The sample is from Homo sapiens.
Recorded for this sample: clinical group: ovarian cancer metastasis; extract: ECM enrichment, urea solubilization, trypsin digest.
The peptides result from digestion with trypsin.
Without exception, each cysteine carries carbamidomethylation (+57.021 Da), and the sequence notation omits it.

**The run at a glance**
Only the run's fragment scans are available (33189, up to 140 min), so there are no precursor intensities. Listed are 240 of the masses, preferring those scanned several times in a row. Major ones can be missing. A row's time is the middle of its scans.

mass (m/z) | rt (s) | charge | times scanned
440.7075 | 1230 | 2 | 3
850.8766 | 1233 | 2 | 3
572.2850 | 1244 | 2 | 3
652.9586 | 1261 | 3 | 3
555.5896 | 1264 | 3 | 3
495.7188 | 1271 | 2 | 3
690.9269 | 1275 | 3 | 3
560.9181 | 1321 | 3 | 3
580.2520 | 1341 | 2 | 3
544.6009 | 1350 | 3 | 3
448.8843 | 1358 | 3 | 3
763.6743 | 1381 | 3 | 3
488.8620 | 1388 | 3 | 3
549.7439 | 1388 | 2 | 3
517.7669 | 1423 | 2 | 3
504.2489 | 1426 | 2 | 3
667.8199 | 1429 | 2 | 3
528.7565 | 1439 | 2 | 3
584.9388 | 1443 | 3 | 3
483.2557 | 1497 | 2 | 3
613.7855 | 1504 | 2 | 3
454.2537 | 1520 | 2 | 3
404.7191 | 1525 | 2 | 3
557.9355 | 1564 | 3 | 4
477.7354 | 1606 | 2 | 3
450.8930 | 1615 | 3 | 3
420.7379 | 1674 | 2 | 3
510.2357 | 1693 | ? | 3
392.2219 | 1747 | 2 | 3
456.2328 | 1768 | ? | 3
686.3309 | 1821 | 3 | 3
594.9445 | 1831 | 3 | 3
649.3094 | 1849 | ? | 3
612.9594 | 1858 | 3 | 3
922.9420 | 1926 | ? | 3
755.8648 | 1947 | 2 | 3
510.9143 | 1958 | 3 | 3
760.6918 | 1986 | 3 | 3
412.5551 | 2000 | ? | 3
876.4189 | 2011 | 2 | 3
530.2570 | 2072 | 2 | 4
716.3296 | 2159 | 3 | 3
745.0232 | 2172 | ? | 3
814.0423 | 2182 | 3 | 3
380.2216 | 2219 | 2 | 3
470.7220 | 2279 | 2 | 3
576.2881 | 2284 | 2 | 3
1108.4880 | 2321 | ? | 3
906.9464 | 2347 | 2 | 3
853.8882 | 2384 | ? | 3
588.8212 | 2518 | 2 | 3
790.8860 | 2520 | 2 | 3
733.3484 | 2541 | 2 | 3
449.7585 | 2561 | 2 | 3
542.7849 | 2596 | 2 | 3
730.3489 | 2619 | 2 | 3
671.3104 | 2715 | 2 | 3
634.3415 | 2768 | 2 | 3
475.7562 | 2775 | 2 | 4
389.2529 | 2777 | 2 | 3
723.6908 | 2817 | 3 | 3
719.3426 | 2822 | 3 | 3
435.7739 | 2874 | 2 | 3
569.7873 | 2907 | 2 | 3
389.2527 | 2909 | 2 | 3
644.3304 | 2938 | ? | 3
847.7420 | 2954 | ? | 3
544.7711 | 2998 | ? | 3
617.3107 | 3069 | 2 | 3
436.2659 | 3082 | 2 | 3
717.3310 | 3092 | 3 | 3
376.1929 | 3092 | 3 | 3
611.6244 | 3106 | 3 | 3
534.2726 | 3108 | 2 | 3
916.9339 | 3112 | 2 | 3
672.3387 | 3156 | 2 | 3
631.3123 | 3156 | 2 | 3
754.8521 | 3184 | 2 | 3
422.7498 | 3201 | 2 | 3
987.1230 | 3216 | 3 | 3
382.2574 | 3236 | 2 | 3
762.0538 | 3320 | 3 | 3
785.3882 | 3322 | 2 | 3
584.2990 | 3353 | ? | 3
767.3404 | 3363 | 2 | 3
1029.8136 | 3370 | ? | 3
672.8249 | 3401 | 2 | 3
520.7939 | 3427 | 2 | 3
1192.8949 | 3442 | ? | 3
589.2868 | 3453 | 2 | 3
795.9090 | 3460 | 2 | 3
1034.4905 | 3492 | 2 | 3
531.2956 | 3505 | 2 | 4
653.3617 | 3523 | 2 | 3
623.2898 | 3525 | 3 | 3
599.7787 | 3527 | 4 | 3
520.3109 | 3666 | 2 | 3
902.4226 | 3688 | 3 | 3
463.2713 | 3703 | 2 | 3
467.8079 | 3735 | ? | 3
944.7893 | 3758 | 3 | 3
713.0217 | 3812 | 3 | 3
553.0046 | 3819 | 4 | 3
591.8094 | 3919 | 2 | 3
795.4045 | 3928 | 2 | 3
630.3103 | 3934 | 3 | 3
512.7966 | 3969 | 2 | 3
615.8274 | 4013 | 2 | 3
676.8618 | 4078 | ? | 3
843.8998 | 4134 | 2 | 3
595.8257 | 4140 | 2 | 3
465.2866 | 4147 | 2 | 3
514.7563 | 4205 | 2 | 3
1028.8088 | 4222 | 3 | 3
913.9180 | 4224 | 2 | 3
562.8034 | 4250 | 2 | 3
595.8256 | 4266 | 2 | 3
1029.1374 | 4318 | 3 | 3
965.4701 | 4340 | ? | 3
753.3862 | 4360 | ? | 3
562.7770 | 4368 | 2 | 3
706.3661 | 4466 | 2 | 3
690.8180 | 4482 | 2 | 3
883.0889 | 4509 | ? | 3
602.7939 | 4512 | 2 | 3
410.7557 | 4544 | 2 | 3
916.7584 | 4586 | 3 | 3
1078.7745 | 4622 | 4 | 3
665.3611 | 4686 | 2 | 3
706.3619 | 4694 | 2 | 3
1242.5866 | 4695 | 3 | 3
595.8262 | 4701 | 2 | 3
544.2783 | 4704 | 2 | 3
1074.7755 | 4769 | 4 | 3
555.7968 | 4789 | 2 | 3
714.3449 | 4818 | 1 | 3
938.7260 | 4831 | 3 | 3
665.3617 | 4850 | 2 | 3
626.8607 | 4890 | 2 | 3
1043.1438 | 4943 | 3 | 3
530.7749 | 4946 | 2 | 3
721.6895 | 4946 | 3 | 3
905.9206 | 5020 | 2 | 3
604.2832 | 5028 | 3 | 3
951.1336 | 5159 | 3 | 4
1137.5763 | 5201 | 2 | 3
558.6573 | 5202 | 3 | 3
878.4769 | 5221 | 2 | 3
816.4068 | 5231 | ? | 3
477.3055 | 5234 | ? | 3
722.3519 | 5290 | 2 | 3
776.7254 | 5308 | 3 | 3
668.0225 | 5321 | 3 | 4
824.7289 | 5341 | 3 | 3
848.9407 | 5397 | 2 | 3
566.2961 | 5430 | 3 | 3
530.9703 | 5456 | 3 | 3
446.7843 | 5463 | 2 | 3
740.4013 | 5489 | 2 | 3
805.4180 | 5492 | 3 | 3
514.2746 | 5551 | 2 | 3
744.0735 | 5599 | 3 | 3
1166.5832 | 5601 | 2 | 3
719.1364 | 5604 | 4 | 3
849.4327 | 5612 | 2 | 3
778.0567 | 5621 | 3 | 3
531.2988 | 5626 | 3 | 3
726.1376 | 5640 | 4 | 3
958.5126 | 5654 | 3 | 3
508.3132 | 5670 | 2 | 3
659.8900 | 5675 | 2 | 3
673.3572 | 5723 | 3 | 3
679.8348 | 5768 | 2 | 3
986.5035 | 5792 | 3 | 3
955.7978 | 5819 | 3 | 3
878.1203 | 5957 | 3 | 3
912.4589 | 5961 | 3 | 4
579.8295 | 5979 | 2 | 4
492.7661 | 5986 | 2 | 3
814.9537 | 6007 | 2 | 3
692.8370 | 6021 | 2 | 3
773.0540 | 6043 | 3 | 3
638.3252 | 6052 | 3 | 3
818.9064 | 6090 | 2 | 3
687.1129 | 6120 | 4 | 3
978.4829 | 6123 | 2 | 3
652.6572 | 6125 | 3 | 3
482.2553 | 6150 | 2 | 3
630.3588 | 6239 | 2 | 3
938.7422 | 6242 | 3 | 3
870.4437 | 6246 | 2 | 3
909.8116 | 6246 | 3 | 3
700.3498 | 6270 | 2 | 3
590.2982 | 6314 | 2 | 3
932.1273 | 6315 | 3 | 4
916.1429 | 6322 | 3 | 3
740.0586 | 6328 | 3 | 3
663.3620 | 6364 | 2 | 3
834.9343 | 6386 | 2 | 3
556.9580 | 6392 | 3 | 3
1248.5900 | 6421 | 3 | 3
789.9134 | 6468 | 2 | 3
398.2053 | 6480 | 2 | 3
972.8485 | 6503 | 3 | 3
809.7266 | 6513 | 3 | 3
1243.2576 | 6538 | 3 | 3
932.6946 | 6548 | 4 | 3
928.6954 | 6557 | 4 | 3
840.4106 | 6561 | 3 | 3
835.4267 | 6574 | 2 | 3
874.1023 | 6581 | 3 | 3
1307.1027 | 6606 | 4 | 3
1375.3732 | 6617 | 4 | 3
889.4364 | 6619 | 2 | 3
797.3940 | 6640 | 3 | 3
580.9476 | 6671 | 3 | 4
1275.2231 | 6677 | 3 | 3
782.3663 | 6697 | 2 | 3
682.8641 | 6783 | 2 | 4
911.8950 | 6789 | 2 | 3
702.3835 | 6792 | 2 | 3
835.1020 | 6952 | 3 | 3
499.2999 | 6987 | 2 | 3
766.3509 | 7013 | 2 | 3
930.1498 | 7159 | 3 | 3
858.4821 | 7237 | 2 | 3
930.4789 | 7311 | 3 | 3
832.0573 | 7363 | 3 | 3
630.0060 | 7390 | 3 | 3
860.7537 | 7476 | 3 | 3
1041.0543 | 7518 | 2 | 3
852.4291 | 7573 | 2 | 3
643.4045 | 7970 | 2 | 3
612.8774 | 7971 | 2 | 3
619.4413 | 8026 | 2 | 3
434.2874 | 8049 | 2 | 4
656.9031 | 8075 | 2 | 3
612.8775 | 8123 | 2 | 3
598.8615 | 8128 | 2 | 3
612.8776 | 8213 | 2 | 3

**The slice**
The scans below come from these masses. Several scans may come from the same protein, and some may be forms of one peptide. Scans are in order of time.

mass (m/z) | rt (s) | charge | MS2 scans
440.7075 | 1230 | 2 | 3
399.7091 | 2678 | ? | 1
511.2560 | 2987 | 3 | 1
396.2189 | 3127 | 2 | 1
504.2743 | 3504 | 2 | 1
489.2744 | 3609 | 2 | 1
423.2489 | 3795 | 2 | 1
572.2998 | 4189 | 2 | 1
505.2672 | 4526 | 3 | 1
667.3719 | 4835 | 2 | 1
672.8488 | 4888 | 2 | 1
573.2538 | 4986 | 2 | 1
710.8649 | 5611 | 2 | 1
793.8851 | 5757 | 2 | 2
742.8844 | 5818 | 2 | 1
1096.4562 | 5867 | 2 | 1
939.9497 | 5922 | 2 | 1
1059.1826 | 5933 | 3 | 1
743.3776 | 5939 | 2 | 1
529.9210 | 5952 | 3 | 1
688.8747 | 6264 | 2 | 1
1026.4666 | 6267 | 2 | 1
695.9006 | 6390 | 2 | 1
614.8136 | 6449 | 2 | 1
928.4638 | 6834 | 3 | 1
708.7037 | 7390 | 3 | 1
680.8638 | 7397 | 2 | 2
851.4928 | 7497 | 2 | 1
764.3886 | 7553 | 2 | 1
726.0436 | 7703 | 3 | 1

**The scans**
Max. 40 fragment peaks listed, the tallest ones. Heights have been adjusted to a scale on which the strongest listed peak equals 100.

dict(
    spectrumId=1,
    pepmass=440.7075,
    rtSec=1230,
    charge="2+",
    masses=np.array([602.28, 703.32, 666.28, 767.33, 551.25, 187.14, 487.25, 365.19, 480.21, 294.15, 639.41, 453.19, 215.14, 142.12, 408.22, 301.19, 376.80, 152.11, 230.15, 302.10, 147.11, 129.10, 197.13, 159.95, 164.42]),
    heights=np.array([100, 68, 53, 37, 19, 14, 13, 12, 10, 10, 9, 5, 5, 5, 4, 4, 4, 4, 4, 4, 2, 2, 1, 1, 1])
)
Explained peaks:
y_1 +K: 147.11
y_2 +M[+15.9949]: 294.15
y_3 +A: 365.19
y_4 +D: 480.21
y_5 +A: 551.25
y_6 +D: 666.28
y_7 +T: 767.33
b_2 +LT: 215.14
y_1-H2O: 129.10
y_2-CH4SO: 230.15
y_3-CH4SO: 301.19
y_5-CH4SO: 487.25
y_6-CH4SO: 602.28
b_2-H2O: 197.13
a_2: 187.14
internal DAD: 302.10
Proposed peptide: LTDADAM[+15.9949]K
Chance of being right: 0.99
Other candidates: none

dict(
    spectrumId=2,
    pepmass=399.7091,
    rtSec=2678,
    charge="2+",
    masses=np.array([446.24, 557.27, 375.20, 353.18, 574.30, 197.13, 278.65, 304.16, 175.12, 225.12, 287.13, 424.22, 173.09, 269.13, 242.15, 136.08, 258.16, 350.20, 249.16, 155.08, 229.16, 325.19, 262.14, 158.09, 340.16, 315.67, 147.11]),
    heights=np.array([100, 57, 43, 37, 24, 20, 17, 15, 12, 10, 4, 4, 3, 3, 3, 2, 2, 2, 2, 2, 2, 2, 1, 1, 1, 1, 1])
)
Explained peaks:
y_1 +R: 175.12
y_2 +E: 304.16
y_3 +A: 375.20
y_4 +A: 446.24
y_5 +Q: 574.30
b_2 +[-17.0265]-QL: 225.12
b_3 +Q: 353.18
b_4 +A: 424.22
y_1-NH3: 158.09
y_2-NH3: 287.13
y_5-NH3: 557.27
y_5-H2O(2+): 278.65
a_2: 197.13
a_3: 325.19
internal LQ: 242.15
Proposed peptide: [-17.0265]-QLQAAER
Chance of being right: 0.99
Other candidates: none

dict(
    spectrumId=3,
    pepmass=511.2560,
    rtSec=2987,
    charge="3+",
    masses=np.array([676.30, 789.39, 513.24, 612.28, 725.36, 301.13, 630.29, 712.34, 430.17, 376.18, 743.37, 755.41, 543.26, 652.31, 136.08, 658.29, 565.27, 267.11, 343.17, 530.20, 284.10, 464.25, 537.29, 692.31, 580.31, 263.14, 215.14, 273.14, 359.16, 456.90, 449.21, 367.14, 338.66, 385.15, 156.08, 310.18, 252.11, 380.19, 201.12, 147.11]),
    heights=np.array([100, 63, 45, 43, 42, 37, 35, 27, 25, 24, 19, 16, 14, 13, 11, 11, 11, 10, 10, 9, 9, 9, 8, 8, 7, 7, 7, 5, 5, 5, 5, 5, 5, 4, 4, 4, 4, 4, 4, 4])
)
Explained peaks:
y_1 +K: 147.11
y_3 +ND: 376.18
y_4 +H: 513.24
y_5 +Y: 676.30
y_5(2+): 338.66
y_6 +I: 789.39
y_11(3+): 456.90
b_2 +YH: 301.13
b_3 +E: 430.17
b_4 +I: 543.26
b_5 +S: 630.29
b_6 +I: 743.37
y_3-NH3: 359.16
y_5-H2O: 658.29
b_5-H2O: 612.28
b_6-H2O: 725.36
a_2: 273.14
internal IS: 201.12
internal HN: 252.11
internal HE: 267.11
internal HND: 367.14
internal HEI: 380.19
internal YHND: 530.20
Y immonium: 136.08
Proposed peptide: YHEISIIYHNDK
Chance of being right: 0.99
Other candidates: none

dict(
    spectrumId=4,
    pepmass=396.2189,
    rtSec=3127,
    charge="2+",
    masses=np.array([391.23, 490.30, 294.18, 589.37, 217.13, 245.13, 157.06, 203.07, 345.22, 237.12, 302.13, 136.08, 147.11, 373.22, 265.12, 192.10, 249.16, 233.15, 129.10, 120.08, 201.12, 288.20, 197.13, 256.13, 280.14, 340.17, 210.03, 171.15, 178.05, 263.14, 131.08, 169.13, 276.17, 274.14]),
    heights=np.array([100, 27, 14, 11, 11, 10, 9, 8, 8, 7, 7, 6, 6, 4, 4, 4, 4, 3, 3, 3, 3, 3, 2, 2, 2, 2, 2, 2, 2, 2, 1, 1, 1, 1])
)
Explained peaks:
y_1 +K: 147.11
y_2 +F: 294.18
y_3 +P: 391.23
y_4 +V: 490.30
y_5 +V: 589.37
b_2 +SD: 203.07
b_3 +V: 302.13
y_1-H2O: 129.10
y_2-H2O: 276.17
y_3-H2O: 373.22
a_3: 274.14
internal VP-CO: 169.13
internal VP: 197.13
internal PF-CO: 217.13
internal PF: 245.13
F immonium: 120.08
Proposed peptide: SDVVPFK
Chance of being right: 0.99
Other candidates: none

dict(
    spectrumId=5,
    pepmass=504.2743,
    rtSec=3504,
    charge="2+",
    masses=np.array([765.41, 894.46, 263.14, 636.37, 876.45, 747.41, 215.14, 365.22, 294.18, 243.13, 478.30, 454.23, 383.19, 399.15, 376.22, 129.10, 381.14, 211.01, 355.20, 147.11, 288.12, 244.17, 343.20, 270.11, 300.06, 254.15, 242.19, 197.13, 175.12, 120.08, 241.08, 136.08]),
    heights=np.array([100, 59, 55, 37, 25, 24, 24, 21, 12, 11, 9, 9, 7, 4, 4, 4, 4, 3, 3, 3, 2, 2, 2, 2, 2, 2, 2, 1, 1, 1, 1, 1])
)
Explained peaks:
y_1 +K: 147.11
y_2 +F: 294.18
y_3 +A: 365.22
y_4 +I: 478.30
y_6 +GT: 636.37
y_7 +E: 765.41
y_8 +E: 894.46
b_2 +LE: 243.13
y_1-H2O: 129.10
y_7-H2O: 747.41
y_8-H2O: 876.45
a_2: 215.14
internal EGT-H2O: 270.11
internal EGT: 288.12
internal GTIA: 343.20
F immonium: 120.08
Proposed peptide: LEEGTIAFK
Chance of being right: 0.99
Other candidates: none

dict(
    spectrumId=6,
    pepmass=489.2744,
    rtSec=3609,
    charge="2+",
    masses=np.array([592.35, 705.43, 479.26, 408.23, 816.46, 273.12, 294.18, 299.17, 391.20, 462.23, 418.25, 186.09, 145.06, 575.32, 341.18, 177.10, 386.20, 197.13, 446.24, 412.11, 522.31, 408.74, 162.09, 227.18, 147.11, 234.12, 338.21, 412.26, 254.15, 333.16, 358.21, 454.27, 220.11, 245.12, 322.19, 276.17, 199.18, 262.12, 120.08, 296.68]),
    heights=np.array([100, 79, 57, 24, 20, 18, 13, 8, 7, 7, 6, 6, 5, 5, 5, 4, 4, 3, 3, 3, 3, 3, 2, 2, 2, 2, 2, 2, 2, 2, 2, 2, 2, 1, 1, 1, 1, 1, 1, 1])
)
Explained peaks:
y_1 +K: 147.11
y_2 +F: 294.18
y_3 +N: 408.23
y_4 +A: 479.26
y_5 +L: 592.35
y_5(2+): 296.68
y_6 +I: 705.43
b_2 +SG: 145.06
b_3 +Q: 273.12
b_4 +I: 386.20
y_2-H2O: 276.17
y_3-NH3: 391.20
y_4-NH3: 462.23
y_5-NH3: 575.32
y_7-NH3: 816.46
a_3: 245.12
a_4: 358.21
internal GQ: 186.09
internal IL-CO: 199.18
internal IL: 227.18
internal NF-CO: 234.12
internal NF: 262.12
internal GQI: 299.17
internal ANF: 333.16
internal GQIL: 412.26
internal LANF: 446.24
F immonium: 120.08
Proposed peptide: SGQILANFK
Chance of being right: 0.99
Other candidates: none

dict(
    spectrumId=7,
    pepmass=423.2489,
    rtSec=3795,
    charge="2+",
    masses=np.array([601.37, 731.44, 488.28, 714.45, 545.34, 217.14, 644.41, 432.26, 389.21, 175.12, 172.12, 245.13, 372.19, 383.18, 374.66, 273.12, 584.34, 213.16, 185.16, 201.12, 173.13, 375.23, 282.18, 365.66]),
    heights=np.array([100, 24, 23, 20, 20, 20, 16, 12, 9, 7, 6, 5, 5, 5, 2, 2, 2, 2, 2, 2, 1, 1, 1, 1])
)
Explained peaks:
y_1 +R: 175.12
y_3 +VD: 389.21
y_4 +V: 488.28
y_5 +L: 601.37
y_6 +I: 714.45
b_2 +MI: 245.13
y_2-NH3: 273.12
y_3-NH3: 372.19
y_5-NH3: 584.34
a_2: 217.14
internal LV-CO: 185.16
internal LV: 213.16
Proposed peptide: MILVVDR
Chance of being right: 0.99
Other candidates: none

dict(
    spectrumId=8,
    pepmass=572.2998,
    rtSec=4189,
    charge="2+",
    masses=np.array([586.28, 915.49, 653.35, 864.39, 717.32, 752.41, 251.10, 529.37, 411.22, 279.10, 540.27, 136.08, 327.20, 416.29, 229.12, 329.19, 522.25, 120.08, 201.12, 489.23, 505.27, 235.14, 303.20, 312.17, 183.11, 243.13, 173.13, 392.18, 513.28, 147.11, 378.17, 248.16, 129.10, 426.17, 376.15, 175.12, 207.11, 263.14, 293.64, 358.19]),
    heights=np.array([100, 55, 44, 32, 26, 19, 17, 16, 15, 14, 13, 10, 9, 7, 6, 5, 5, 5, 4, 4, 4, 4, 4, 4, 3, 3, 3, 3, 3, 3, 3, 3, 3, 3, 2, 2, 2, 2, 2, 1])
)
Explained peaks:
y_1 +K: 147.11
y_2 +T: 248.16
y_3 +Y: 411.22
y_4 +E: 540.27
y_5 +I: 653.35
y_6 +V: 752.41
y_7 +Y: 915.49
b_2 +LD: 229.12
b_3 +Y: 392.18
y_1-H2O: 129.10
y_4-H2O: 522.25
a_2: 201.12
internal DYV: 378.17
internal YVIE: 505.27
Y immonium: 136.08
Proposed peptide: LDYVIEYTK
Chance of being right: 0.99
Other candidates: none

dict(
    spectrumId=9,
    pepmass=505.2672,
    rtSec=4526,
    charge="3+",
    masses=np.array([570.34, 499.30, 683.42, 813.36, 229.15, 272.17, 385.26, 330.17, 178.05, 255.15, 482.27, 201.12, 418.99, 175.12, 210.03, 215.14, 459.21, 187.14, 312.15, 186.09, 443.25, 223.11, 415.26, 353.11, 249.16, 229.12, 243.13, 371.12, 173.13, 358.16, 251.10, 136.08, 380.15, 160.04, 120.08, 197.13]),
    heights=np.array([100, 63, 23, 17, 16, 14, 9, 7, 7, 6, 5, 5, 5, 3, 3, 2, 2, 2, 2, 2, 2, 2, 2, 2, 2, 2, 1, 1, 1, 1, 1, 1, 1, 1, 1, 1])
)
Explained peaks:
y_1 +R: 175.12
y_2 +P: 272.17
y_3 +I: 385.26
y_4 +N: 499.30
y_5 +A: 570.34
y_6 +L: 683.42
b_2 +IT: 215.14
b_3 +D: 330.17
b_4 +I: 443.25
y_2-NH3: 255.15
y_4-NH3: 482.27
b_2-H2O: 197.13
b_3-H2O: 312.15
b_8-H2O: 813.36
a_2: 187.14
a_4: 415.26
internal SL-CO: 173.13
internal AN: 186.09
internal SL: 201.12
internal DI: 229.12
internal IE: 243.13
internal DIE: 358.16
internal TDIE: 459.21
Proposed peptide: ITDIEN[+0.9840]GSLANIPR
Chance of being right: 0.90
Other candidates: none

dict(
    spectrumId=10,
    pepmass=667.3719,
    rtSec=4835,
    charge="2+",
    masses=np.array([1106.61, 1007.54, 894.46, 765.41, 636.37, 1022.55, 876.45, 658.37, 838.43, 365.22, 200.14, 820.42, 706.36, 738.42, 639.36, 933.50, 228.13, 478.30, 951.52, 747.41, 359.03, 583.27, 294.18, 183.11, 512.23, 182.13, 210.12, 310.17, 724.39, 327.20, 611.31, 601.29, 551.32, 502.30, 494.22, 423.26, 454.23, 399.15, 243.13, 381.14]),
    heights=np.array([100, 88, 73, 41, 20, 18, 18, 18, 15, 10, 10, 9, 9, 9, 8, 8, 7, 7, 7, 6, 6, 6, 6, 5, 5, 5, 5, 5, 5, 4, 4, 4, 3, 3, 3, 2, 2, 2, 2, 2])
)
Against scan 5, the neutral mass is about 326.20 Da heavier. Shared peaks include scan 5's y_2, y_3, y_4, y_6, y_7 and y_8.
Explained peaks:
y_2 +FK: 294.18
y_3 +A: 365.22
y_4 +I: 478.30
y_6 +GT: 636.37
y_7 +E: 765.41
y_8 +E: 894.46
y_9 +L: 1007.54
y_10 +V: 1106.61
b_2 +QV: 228.13
b_3 +V: 327.20
y_7-H2O: 747.41
y_8-H2O: 876.45
b_2-H2O: 210.12
b_3-NH3: 310.17
b_4-NH3: 423.26
b_5-H2O: 551.32
b_8-H2O: 838.43
b_9-H2O: 951.52
b_10-H2O: 1022.55
a_2: 200.14
parent-H2O(2+): 658.37
internal LE: 243.13
Proposed peptide: QVVLEEGTIAFK
Chance of being right: 0.99
Other candidates: none

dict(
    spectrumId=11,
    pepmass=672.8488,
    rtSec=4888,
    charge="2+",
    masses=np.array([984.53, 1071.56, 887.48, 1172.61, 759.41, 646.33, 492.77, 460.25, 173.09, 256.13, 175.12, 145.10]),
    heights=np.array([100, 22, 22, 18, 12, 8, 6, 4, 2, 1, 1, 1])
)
Explained peaks:
y_1 +R: 175.12
y_4 +GLD: 460.25
y_5 +W: 646.33
y_6 +L: 759.41
y_8 +GA: 887.48
y_9 +P: 984.53
y_9(2+): 492.77
y_10 +S: 1071.56
y_11 +T: 1172.61
b_2 +TA: 173.09
b_3-H2O: 256.13
a_2: 145.10
Proposed peptide: TATSPGALWGLDR
Chance of being right: 0.99
Other candidates: none

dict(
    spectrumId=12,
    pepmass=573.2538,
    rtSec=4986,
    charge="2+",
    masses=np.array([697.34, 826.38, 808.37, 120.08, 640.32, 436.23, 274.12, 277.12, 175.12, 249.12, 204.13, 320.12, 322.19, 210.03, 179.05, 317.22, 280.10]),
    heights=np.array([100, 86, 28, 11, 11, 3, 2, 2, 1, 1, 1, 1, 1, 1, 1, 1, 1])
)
Explained peaks:
y_1 +R: 175.12
y_2 +F: 322.19
y_3 +N: 436.23
y_5 +GF: 640.32
y_6 +G: 697.34
y_7 +E: 826.38
b_3 +DGF: 320.12
y_7-H2O: 808.37
internal FE-CO: 249.12
internal FE: 277.12
F immonium: 120.08
Proposed peptide: DGFEGGFNFR
Chance of being right: 0.99
Other candidates: none

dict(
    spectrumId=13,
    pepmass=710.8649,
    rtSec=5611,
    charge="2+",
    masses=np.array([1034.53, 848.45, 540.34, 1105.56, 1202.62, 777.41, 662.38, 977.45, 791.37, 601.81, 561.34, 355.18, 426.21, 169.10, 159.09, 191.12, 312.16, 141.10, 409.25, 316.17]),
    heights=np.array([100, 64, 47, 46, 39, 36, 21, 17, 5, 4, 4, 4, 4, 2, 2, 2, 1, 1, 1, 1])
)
Explained peaks:
y_5: 561.34
y_6 +T: 662.38
y_7 +D: 777.41
y_8 +A: 848.45
y_9 +W: 1034.53
y_10 +A: 1105.56
y_11 +P: 1202.62
y_11(2+): 601.81
b_3 +AFP: 316.17
a_2: 191.12
internal PA-CO: 141.10
internal PA: 169.10
internal PAW: 355.18
internal PAWA: 426.21
W immonium: 159.09
Proposed peptide: AFPAWADTSVLSR
Chance of being right: 0.99
Other candidates: none

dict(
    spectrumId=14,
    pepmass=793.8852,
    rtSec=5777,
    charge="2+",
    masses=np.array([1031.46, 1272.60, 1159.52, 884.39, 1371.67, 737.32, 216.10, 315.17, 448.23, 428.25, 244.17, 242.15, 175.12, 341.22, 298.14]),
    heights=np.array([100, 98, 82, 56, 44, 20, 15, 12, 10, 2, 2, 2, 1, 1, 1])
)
Explained peaks:
y_1 +R: 175.12
y_3 +IC: 448.23
y_6 +SSD: 737.32
y_7 +F: 884.39
y_8 +F: 1031.46
y_9 +Q: 1159.52
y_10 +L: 1272.60
y_11 +V: 1371.67
b_2 +SQ: 216.10
b_3 +V: 315.17
b_4 +L: 428.25
b_3-NH3: 298.14
internal LQ: 242.15
internal QVL: 341.22
Proposed peptide: SQVLQFFSSDICR
Chance of being right: 0.99
Other candidates: none

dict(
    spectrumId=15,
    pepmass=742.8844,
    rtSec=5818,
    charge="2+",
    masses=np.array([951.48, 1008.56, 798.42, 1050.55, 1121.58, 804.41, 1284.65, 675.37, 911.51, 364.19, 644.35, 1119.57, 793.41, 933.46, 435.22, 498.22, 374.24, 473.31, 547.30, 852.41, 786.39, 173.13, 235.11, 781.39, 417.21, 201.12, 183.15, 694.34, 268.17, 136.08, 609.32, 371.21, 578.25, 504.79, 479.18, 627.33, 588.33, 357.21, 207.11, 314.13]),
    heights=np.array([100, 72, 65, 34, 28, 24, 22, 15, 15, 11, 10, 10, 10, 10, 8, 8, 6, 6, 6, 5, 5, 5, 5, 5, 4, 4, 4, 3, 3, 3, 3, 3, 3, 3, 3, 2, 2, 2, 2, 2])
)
Explained peaks:
y_3 +NLK: 374.24
y_4 +V: 473.31
y_5 +D: 588.33
y_6 +S: 675.37
y_7 +E: 804.41
y_8 +F: 951.48
y_9 +V: 1050.55
y_10 +A: 1121.58
y_11 +Y: 1284.65
b_2 +SI: 201.12
b_3 +Y: 364.19
b_4 +A: 435.22
y_3-NH3: 357.21
y_7-H2O: 786.39
y_8-H2O: 933.46
b_4-H2O: 417.21
a_2: 173.13
internal YA-CO: 207.11
internal YA: 235.11
internal FESD: 479.18
Y immonium: 136.08
Proposed peptide: SIYAVFESDVNLK
Chance of being right: 0.99
Other candidates: none

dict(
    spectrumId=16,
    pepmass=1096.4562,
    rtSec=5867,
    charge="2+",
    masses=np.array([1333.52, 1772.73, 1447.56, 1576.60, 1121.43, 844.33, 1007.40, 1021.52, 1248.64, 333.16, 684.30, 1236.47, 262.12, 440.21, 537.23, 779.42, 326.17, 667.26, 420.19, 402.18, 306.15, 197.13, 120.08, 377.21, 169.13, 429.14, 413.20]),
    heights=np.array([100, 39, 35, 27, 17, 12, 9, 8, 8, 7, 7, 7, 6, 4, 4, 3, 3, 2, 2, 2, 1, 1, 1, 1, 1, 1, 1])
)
Explained peaks:
y_3 +TEK: 377.21
y_4 +C: 537.23
y_5 +F: 684.30
y_6 +C: 844.33
y_7 +Y: 1007.40
y_8 +N: 1121.43
y_9 +D: 1236.47
y_10 +P: 1333.52
y_10(2+): 667.26
y_11 +N: 1447.56
y_12 +E: 1576.60
y_14 +PV: 1772.73
b_2 +[+43.0058]-AF: 262.12
b_3 +A: 333.16
b_4 +S: 420.19
b_4-H2O: 402.18
internal PV-CO: 169.13
internal PV: 197.13
internal FAS: 306.15
internal PVE: 326.17
internal SPVE: 413.20
internal PVEN: 440.21
F immonium: 120.08
Proposed peptide: [+43.0058]-AFASPVENPDNYCFCTEK
Chance of being right: 0.80
Other candidates: something unlisted - 0.20

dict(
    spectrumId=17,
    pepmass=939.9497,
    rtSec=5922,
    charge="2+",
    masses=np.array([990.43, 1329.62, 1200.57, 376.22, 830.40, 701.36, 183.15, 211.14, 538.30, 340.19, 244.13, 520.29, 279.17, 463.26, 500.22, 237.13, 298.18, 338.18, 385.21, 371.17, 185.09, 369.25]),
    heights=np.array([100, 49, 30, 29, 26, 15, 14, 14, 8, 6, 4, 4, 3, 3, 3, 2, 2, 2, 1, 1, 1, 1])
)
Explained peaks:
y_2 +LF: 279.17
y_3 +P: 376.22
y_4 +S: 463.26
b_2 +VH: 237.13
b_3 +T: 338.18
b_5 +SL: 538.30
b_6 +Y: 701.36
b_7 +E: 830.40
b_8 +C: 990.43
b_10 +PI: 1200.57
b_11 +E: 1329.62
b_5-H2O: 520.29
internal PI-CO: 183.15
internal SP: 185.09
internal PI: 211.14
internal SPL: 298.18
internal PIE: 340.19
internal CPI: 371.17
internal SSPL: 385.21
internal ECPI: 500.22
Proposed peptide: VHTSLYECPIESSPLF
Chance of being right: 0.99
Other candidates: none

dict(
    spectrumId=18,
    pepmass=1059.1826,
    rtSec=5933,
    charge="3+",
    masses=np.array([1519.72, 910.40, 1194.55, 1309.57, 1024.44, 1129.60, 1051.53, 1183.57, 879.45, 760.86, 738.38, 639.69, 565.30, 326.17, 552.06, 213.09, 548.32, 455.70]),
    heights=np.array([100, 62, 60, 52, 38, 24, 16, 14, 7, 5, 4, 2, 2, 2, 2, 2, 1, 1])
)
Explained peaks:
y_7: 910.40
y_7(2+): 455.70
y_8 +N: 1024.44
y_10 +GL: 1194.55
y_11 +D: 1309.57
y_13 +PI: 1519.72
b_5: 548.32
b_10: 1129.60
b_10(2+): 565.30
internal PD: 213.09
internal PID: 326.17
Proposed peptide: ISLPHFLYASPDVSEPIDGLNPNEEEHR
Chance of being right: 0.90
Other candidates: none

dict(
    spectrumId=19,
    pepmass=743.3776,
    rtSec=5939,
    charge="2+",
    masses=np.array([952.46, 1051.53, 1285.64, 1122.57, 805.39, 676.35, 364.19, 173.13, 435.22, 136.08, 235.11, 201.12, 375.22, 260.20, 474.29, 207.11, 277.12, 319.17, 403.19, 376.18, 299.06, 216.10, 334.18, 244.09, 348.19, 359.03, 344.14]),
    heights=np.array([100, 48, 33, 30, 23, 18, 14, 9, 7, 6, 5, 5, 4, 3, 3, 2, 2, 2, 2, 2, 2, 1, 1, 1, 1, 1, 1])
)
Compared with scan 15, this peptide measures about 0.99 Da heavier. The peaks in common include scan 15's b_2, b_3 and b_4. Shifted by that mass: scan 15's y_3 to 375.22, y_4 to 474.29, y_6 to 676.35, y_7 to 805.39, y_8 to 952.46.
Explained peaks:
y_2 +LK: 260.20
y_3 +N[+0.9840]: 375.22
y_4 +V: 474.29
y_6 +SD: 676.35
y_7 +E: 805.39
y_7(2+): 403.19
y_8 +F: 952.46
y_9 +V: 1051.53
y_10 +A: 1122.57
y_11 +Y: 1285.64
b_2 +SI: 201.12
b_3 +Y: 364.19
b_4 +A: 435.22
a_2: 173.13
internal YA-CO: 207.11
internal YA: 235.11
internal FE: 277.12
internal YAV: 334.18
internal IYA: 348.19
internal VFE: 376.18
Y immonium: 136.08
Proposed peptide: SIYAVFESDVN[+0.9840]LK
Chance of being right: 0.99
Other candidates: none

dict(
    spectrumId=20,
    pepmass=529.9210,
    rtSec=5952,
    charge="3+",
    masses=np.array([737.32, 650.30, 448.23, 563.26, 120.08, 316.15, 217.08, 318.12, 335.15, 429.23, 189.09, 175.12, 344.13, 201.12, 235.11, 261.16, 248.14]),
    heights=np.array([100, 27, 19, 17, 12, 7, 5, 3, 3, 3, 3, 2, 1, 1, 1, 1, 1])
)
Compared with scan 14, the neutral mass is about 0.99 Da heavier. Recurring here: that scan's y_1, y_3 and y_6. Shifted by that mass: scan 14's b_2 to 217.08, b_3 to 316.15, b_4 to 429.23.
Explained peaks:
y_1 +R: 175.12
y_2 +C: 335.15
y_3 +I: 448.23
y_4 +D: 563.26
y_5 +S: 650.30
y_6 +S: 737.32
b_2 +SQ[+0.9840]: 217.08
b_3 +V: 316.15
b_4 +L: 429.23
y_2-NH3: 318.12
a_2: 189.09
internal FS: 235.11
F immonium: 120.08
Proposed peptide: SQ[+0.9840]VLQFFSSDICR
Chance of being right: 0.98
Other candidates: none

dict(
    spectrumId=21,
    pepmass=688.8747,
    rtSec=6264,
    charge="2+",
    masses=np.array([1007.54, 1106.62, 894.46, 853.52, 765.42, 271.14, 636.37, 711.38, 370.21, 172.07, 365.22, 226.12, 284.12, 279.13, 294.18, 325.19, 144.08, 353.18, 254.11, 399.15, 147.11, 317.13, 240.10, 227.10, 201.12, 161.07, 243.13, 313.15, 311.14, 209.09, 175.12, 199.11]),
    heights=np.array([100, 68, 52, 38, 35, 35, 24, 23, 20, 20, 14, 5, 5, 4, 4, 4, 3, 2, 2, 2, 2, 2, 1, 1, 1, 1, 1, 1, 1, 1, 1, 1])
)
Against scan 10, the neutral mass is about 43.01 Da heavier. Recurring here: that scan's y_2, y_3, y_6, y_7, y_8, y_9 and y_10. Shifted by that mass: that scan's b_2 to 271.14, b_3 to 370.21.
Explained peaks:
y_1 +K: 147.11
y_2 +F: 294.18
y_3 +A: 365.22
y_6 +GTI: 636.37
y_7 +E: 765.42
y_8 +E: 894.46
y_9 +L: 1007.54
y_10 +V: 1106.62
b_1 +[+43.0058]-Q: 172.07
b_2 +V: 271.14
b_3 +V: 370.21
b_2-NH3: 254.11
b_3-NH3: 353.18
a_1: 144.08
internal LE: 243.13
Proposed peptide: [+43.0058]-QVVLEEGTIAFK
Chance of being right: 0.80
Other candidates: something unlisted - 0.20

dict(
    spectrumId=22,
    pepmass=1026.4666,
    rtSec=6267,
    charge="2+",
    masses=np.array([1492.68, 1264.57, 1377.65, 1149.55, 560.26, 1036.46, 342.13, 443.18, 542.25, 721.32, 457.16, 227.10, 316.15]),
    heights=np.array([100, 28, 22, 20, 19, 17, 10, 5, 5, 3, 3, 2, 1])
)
Explained peaks:
y_5: 560.26
b_7: 721.32
b_10 +DSL: 1036.46
b_11 +L: 1149.55
b_12 +D: 1264.57
b_13 +L: 1377.65
b_14 +D: 1492.68
y_3-H2O: 316.15
y_5-H2O: 542.25
internal PE: 227.10
internal DPE: 342.13
internal PEDT: 443.18
internal DPED: 457.16
Proposed peptide: KGEFSGDDSLLDLDPEDTV
Chance of being right: 0.90
Other candidates: none

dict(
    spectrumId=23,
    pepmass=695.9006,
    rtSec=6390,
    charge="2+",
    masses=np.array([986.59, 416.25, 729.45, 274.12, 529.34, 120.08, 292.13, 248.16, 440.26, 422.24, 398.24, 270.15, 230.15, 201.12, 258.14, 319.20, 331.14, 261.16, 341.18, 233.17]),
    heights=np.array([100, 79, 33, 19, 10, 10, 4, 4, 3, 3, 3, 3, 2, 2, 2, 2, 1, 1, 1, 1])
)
Explained peaks:
y_2 +TK: 248.16
y_3 +A: 319.20
y_4 +P: 416.25
y_5 +L: 529.34
y_7 +SL: 729.45
y_10 +GSL: 986.59
b_3 +GSF: 292.13
y_2-H2O: 230.15
y_4-H2O: 398.24
b_3-H2O: 274.12
internal SL: 201.12
internal FL-CO: 233.17
internal LGS: 258.14
internal FL: 261.16
internal PAT: 270.15
F immonium: 120.08
Proposed peptide: GSFLGSLSLLPATK
Chance of being right: 0.99
Other candidates: none

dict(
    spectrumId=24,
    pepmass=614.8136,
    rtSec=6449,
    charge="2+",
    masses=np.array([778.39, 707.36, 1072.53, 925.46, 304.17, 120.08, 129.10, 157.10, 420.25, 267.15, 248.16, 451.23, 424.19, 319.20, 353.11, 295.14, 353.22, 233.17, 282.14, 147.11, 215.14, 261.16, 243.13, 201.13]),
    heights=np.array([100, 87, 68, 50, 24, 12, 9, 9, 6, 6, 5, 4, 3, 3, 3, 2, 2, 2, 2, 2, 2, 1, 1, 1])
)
Explained peaks:
y_1 +K: 147.11
y_2 +T: 248.16
y_3 +A: 319.20
y_4 +T: 420.25
y_7 +GTE: 707.36
y_8 +A: 778.39
y_9 +F: 925.46
y_10 +F: 1072.53
b_1 +[+43.0058]-I: 157.10
b_2 +F: 304.17
b_3 +F: 451.23
a_1: 129.10
internal FF-CO: 267.15
internal FF: 295.14
F immonium: 120.08
Proposed peptide: [+43.0058]-IFFAGTETATK
Chance of being right: 0.85
Other candidates: something unlisted - 0.15

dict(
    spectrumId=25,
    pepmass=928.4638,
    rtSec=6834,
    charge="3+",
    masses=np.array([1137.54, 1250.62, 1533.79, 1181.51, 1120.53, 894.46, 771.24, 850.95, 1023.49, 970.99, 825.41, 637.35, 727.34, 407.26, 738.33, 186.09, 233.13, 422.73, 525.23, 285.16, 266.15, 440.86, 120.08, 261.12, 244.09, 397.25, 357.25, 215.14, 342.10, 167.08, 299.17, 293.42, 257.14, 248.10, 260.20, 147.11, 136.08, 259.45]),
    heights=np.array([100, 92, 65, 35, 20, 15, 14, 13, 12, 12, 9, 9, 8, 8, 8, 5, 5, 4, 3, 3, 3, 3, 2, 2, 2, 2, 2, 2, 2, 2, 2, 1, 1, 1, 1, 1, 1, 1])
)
Explained peaks:
y_1 +K: 147.11
y_2 +L: 260.20
y_3 +F: 407.26
y_5 +TQ[+0.9840]: 637.35
y_7 +EQ: 894.46
y_8 +E: 1023.49
y_9 +N: 1137.54
y_16(2+): 970.99
b_2 +GQ: 186.09
b_3 +L: 299.17
b_11: 1250.62
b_14 +PSV: 1533.79
y_9-NH3: 1120.53
b_8-H2O: 825.41
internal LT: 215.14
internal PY-CO: 233.13
internal DQ: 244.09
internal PY: 261.12
F immonium: 120.08
Y immonium: 136.08
Proposed peptide: GQLTTDQVFPYPSVLNEEQTQ[+0.9840]FLK
Chance of being right: 0.90
Other candidates: GQLTTDQVFPYPSVLNEEQ[+0.9840]TQFLK - 0.10
The doubt is over which residue is modified.

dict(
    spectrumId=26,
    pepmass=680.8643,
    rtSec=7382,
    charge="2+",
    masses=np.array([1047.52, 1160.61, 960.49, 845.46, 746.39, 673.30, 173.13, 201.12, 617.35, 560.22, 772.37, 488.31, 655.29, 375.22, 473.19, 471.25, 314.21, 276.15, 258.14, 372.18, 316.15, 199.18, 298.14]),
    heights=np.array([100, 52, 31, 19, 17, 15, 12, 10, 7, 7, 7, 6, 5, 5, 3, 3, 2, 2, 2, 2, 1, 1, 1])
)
Explained peaks:
y_2 +EK: 276.15
y_3 +V: 375.22
y_4 +L: 488.31
y_5 +E: 617.35
y_6 +E: 746.39
y_7 +V: 845.46
y_8 +D: 960.49
y_9 +S: 1047.52
y_10 +L: 1160.61
b_2 +SL: 201.12
b_3 +L: 314.21
y_2-H2O: 258.14
a_2: 173.13
internal LSD-H2O: 298.14
internal LSD: 316.15
internal EEL: 372.18
internal VEEL: 471.25
internal DVEE: 473.19
Proposed peptide: SLLSDVEELVEK
Chance of being right: 0.99
Other candidates: none

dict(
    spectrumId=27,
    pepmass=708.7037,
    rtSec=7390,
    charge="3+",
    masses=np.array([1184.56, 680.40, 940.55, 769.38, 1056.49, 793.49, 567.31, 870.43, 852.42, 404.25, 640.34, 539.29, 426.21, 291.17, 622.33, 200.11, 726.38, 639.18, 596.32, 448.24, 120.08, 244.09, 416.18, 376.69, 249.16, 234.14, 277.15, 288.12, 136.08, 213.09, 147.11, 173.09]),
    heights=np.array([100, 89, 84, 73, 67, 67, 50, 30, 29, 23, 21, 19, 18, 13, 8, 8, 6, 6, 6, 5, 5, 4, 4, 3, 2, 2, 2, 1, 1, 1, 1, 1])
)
Explained peaks:
y_1 +K: 147.11
y_2 +S: 234.14
y_3 +G: 291.17
y_4 +L: 404.25
y_5 +Y: 567.31
y_6 +L: 680.40
y_7 +I: 793.49
y_8 +F: 940.55
b_1 +[+43.0058]-R: 200.11
b_3 +PE: 426.21
b_4 +L: 539.29
b_5 +T: 640.34
b_6 +E: 769.38
b_7 +T: 870.43
b_9 +AD: 1056.49
b_10 +Q: 1184.56
b_5-H2O: 622.33
b_7-H2O: 852.42
internal TA: 173.09
internal DQ: 244.09
internal LY-CO: 249.16
internal LY: 277.15
internal TAD: 288.12
F immonium: 120.08
Y immonium: 136.08
Proposed peptide: [+43.0058]-RPELTETADQFILYLGSK
Chance of being right: 0.90
Other candidates: none

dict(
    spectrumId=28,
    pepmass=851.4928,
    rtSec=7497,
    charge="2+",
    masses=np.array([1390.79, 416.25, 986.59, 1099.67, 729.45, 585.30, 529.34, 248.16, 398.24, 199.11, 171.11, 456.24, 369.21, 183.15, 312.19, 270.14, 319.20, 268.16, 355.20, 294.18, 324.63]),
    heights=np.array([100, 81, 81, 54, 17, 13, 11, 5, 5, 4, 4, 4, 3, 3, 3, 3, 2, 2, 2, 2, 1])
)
Against scan 23, the neutral mass is about 311.18 Da heavier. Shared peaks include scan 23's y_2, y_3, y_4, y_5, y_7 and y_10.
Explained peaks:
y_2 +TK: 248.16
y_3 +A: 319.20
y_4 +P: 416.25
y_5 +L: 529.34
y_7 +SL: 729.45
y_10 +GSL: 986.59
y_11 +L: 1099.67
y_14 +GSF: 1390.79
b_2 +TP: 199.11
b_3 +I: 312.19
b_4 +G: 369.21
b_5 +S: 456.24
y_4-H2O: 398.24
b_3-H2O: 294.18
b_6-H2O: 585.30
a_2: 171.11
internal PIG: 268.16
internal PAT: 270.14
internal PIGS: 355.20
Proposed peptide: TPIGSFLGSLSLLPATK
Chance of being right: 0.99
Other candidates: none

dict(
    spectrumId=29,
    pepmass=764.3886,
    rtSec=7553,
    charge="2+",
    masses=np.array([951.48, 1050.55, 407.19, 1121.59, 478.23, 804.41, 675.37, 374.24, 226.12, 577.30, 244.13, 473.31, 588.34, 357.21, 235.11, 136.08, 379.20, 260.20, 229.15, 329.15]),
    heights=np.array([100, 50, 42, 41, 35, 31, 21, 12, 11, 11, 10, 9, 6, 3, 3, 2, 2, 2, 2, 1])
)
Compared with scan 15, the neutral mass is about 43.01 Da heavier. The peaks in common include scan 15's y_3, y_4, y_5, y_6, y_7, y_8, y_9 and y_10. Moved by the same mass: that scan's b_2 to 244.13, b_3 to 407.19, b_4 to 478.23.
Explained peaks:
y_2 +LK: 260.20
y_3 +N: 374.24
y_4 +V: 473.31
y_5 +D: 588.34
y_6 +S: 675.37
y_7 +E: 804.41
y_8 +F: 951.48
y_9 +V: 1050.55
y_10 +A: 1121.59
b_2 +[+43.0058]-SI: 244.13
b_3 +Y: 407.19
b_4 +A: 478.23
b_5 +V: 577.30
y_3-NH3: 357.21
b_2-H2O: 226.12
a_3: 379.20
internal YA: 235.11
internal DVN: 329.15
Y immonium: 136.08
Proposed peptide: [+43.0058]-SIYAVFESDVNLK
Chance of being right: 0.90
Other candidates: none

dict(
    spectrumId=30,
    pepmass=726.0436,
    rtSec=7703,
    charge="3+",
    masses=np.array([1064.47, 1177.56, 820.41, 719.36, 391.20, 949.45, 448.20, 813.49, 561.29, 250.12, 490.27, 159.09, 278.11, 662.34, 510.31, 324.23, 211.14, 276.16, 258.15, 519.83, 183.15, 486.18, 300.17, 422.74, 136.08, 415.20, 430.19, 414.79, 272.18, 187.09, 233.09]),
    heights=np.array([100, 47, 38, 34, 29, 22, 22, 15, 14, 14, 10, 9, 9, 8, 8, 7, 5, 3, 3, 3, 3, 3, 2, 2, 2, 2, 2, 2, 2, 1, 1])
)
Explained peaks:
y_2 +EK: 276.16
y_4 +GD: 448.20
y_5 +I: 561.29
y_6 +T: 662.34
y_7 +G: 719.36
y_8 +T: 820.41
y_9 +E: 949.45
y_10 +N[+0.9840]: 1064.47
y_11 +L: 1177.56
b_2 +NY: 278.11
b_3 +I: 391.20
b_4 +V: 490.27
b_7 +PIL: 813.49
y_2-H2O: 258.15
y_3-H2O(2+): 187.09
y_4-H2O: 430.19
a_2: 250.12
internal PI-CO: 183.15
internal PI: 211.14
internal LW-CO: 272.18
internal LW: 300.17
internal PIL: 324.23
internal WLN[+0.9840]: 415.20
internal PILW: 510.31
Y immonium: 136.08
W immonium: 159.09
Proposed peptide: NYIVPILWLN[+0.9840]ETGTIGDEK
Chance of being right: 0.90
Other candidates: none

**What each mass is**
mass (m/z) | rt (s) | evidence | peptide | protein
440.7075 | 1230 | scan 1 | LTDADAM[+15.9949]K | ATP5F1A
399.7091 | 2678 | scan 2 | [-17.0265]-QLQAAER | LAMA4
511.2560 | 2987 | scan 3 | YHEISIIYHNDK | LAMA4
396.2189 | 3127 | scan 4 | SDVVPFK | HADHB
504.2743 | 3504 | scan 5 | LEEGTIAFK | CD36
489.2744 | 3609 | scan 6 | SGQILANFK | HADHB
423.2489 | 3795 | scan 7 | MILVVDR | LAMA4
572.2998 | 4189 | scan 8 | LDYVIEYTK | CRAT
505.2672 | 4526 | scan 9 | ITDIEN[+0.9840]GSLANIPR | ASPN
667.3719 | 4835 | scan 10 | QVVLEEGTIAFK | CD36
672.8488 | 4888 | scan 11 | TATSPGALWGLDR | PRKAR2B
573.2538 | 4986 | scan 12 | DGFEGGFNFR | LAMA4
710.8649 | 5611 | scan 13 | AFPAWADTSVLSR | ALDH6A1
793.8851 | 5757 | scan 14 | SQVLQFFSSDICR | CD36
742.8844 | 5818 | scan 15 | SIYAVFESDVNLK | CD36
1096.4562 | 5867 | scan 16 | [+43.0058]-AFASPVENPDNYCFCTEK (uncertain) | CD36, if the peptide is right
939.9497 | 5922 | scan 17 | VHTSLYECPIESSPLF | LAMA4
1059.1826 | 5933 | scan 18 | ISLPHFLYASPDVSEPIDGLNPNEEEHR | CD36
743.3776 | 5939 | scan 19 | SIYAVFESDVN[+0.9840]LK | CD36
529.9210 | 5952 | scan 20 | SQ[+0.9840]VLQFFSSDICR | CD36
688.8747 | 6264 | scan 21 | [+43.0058]-QVVLEEGTIAFK (uncertain) | CD36, if the peptide is right
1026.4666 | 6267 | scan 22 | KGEFSGDDSLLDLDPEDTV | LAMA4
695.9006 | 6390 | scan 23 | GSFLGSLSLLPATK | ACAT1
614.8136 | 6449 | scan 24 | [+43.0058]-IFFAGTETATK | MAOA
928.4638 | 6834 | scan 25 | GQLTTDQVFPYPSVLNEEQTQ[+0.9840]FLK (site uncertain) | ACADVL
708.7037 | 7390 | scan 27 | [+43.0058]-RPELTETADQFILYLGSK | LAMA4
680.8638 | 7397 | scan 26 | SLLSDVEELVEK | LAMA4
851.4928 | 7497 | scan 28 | TPIGSFLGSLSLLPATK | ACAT1
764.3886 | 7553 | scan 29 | [+43.0058]-SIYAVFESDVNLK | CD36
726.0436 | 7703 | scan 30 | NYIVPILWLN[+0.9840]ETGTIGDEK | CD36

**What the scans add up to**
- Scans 2, 3, 7, 12, 17, 22, 26 and 27: 8 peptides of Laminin subunit alpha-4 (LAMA4, Q16363). These scans cover residues 348-359, 718-724, 871-888, 963-981, 1136-1147, 1149-1155, 1255-1264 and 1395-1410 of its 1823 residues.
- Scans 4 and 6: 2 peptides of Trifunctional enzyme subunit beta, mitochondrial (HADHB, P55084). These scans cover residues 262-268 and 383-391 of its 474 residues.
- Scans 5, 10, 14, 15, 18, 19, 20, 29 and 30: 6 peptides of Platelet glycoprotein 4 (CD36, P16671). These scans cover residues 41-52, 261-286, 341-368 and 408-426 of its 472 residues. Scans 16 and 21 may belong here too.
- Scans 23 and 28: 2 peptides of Acetyl-CoA acetyltransferase, mitochondrial (ACAT1, P24752). These scans cover residues 50-66 of its 427 residues.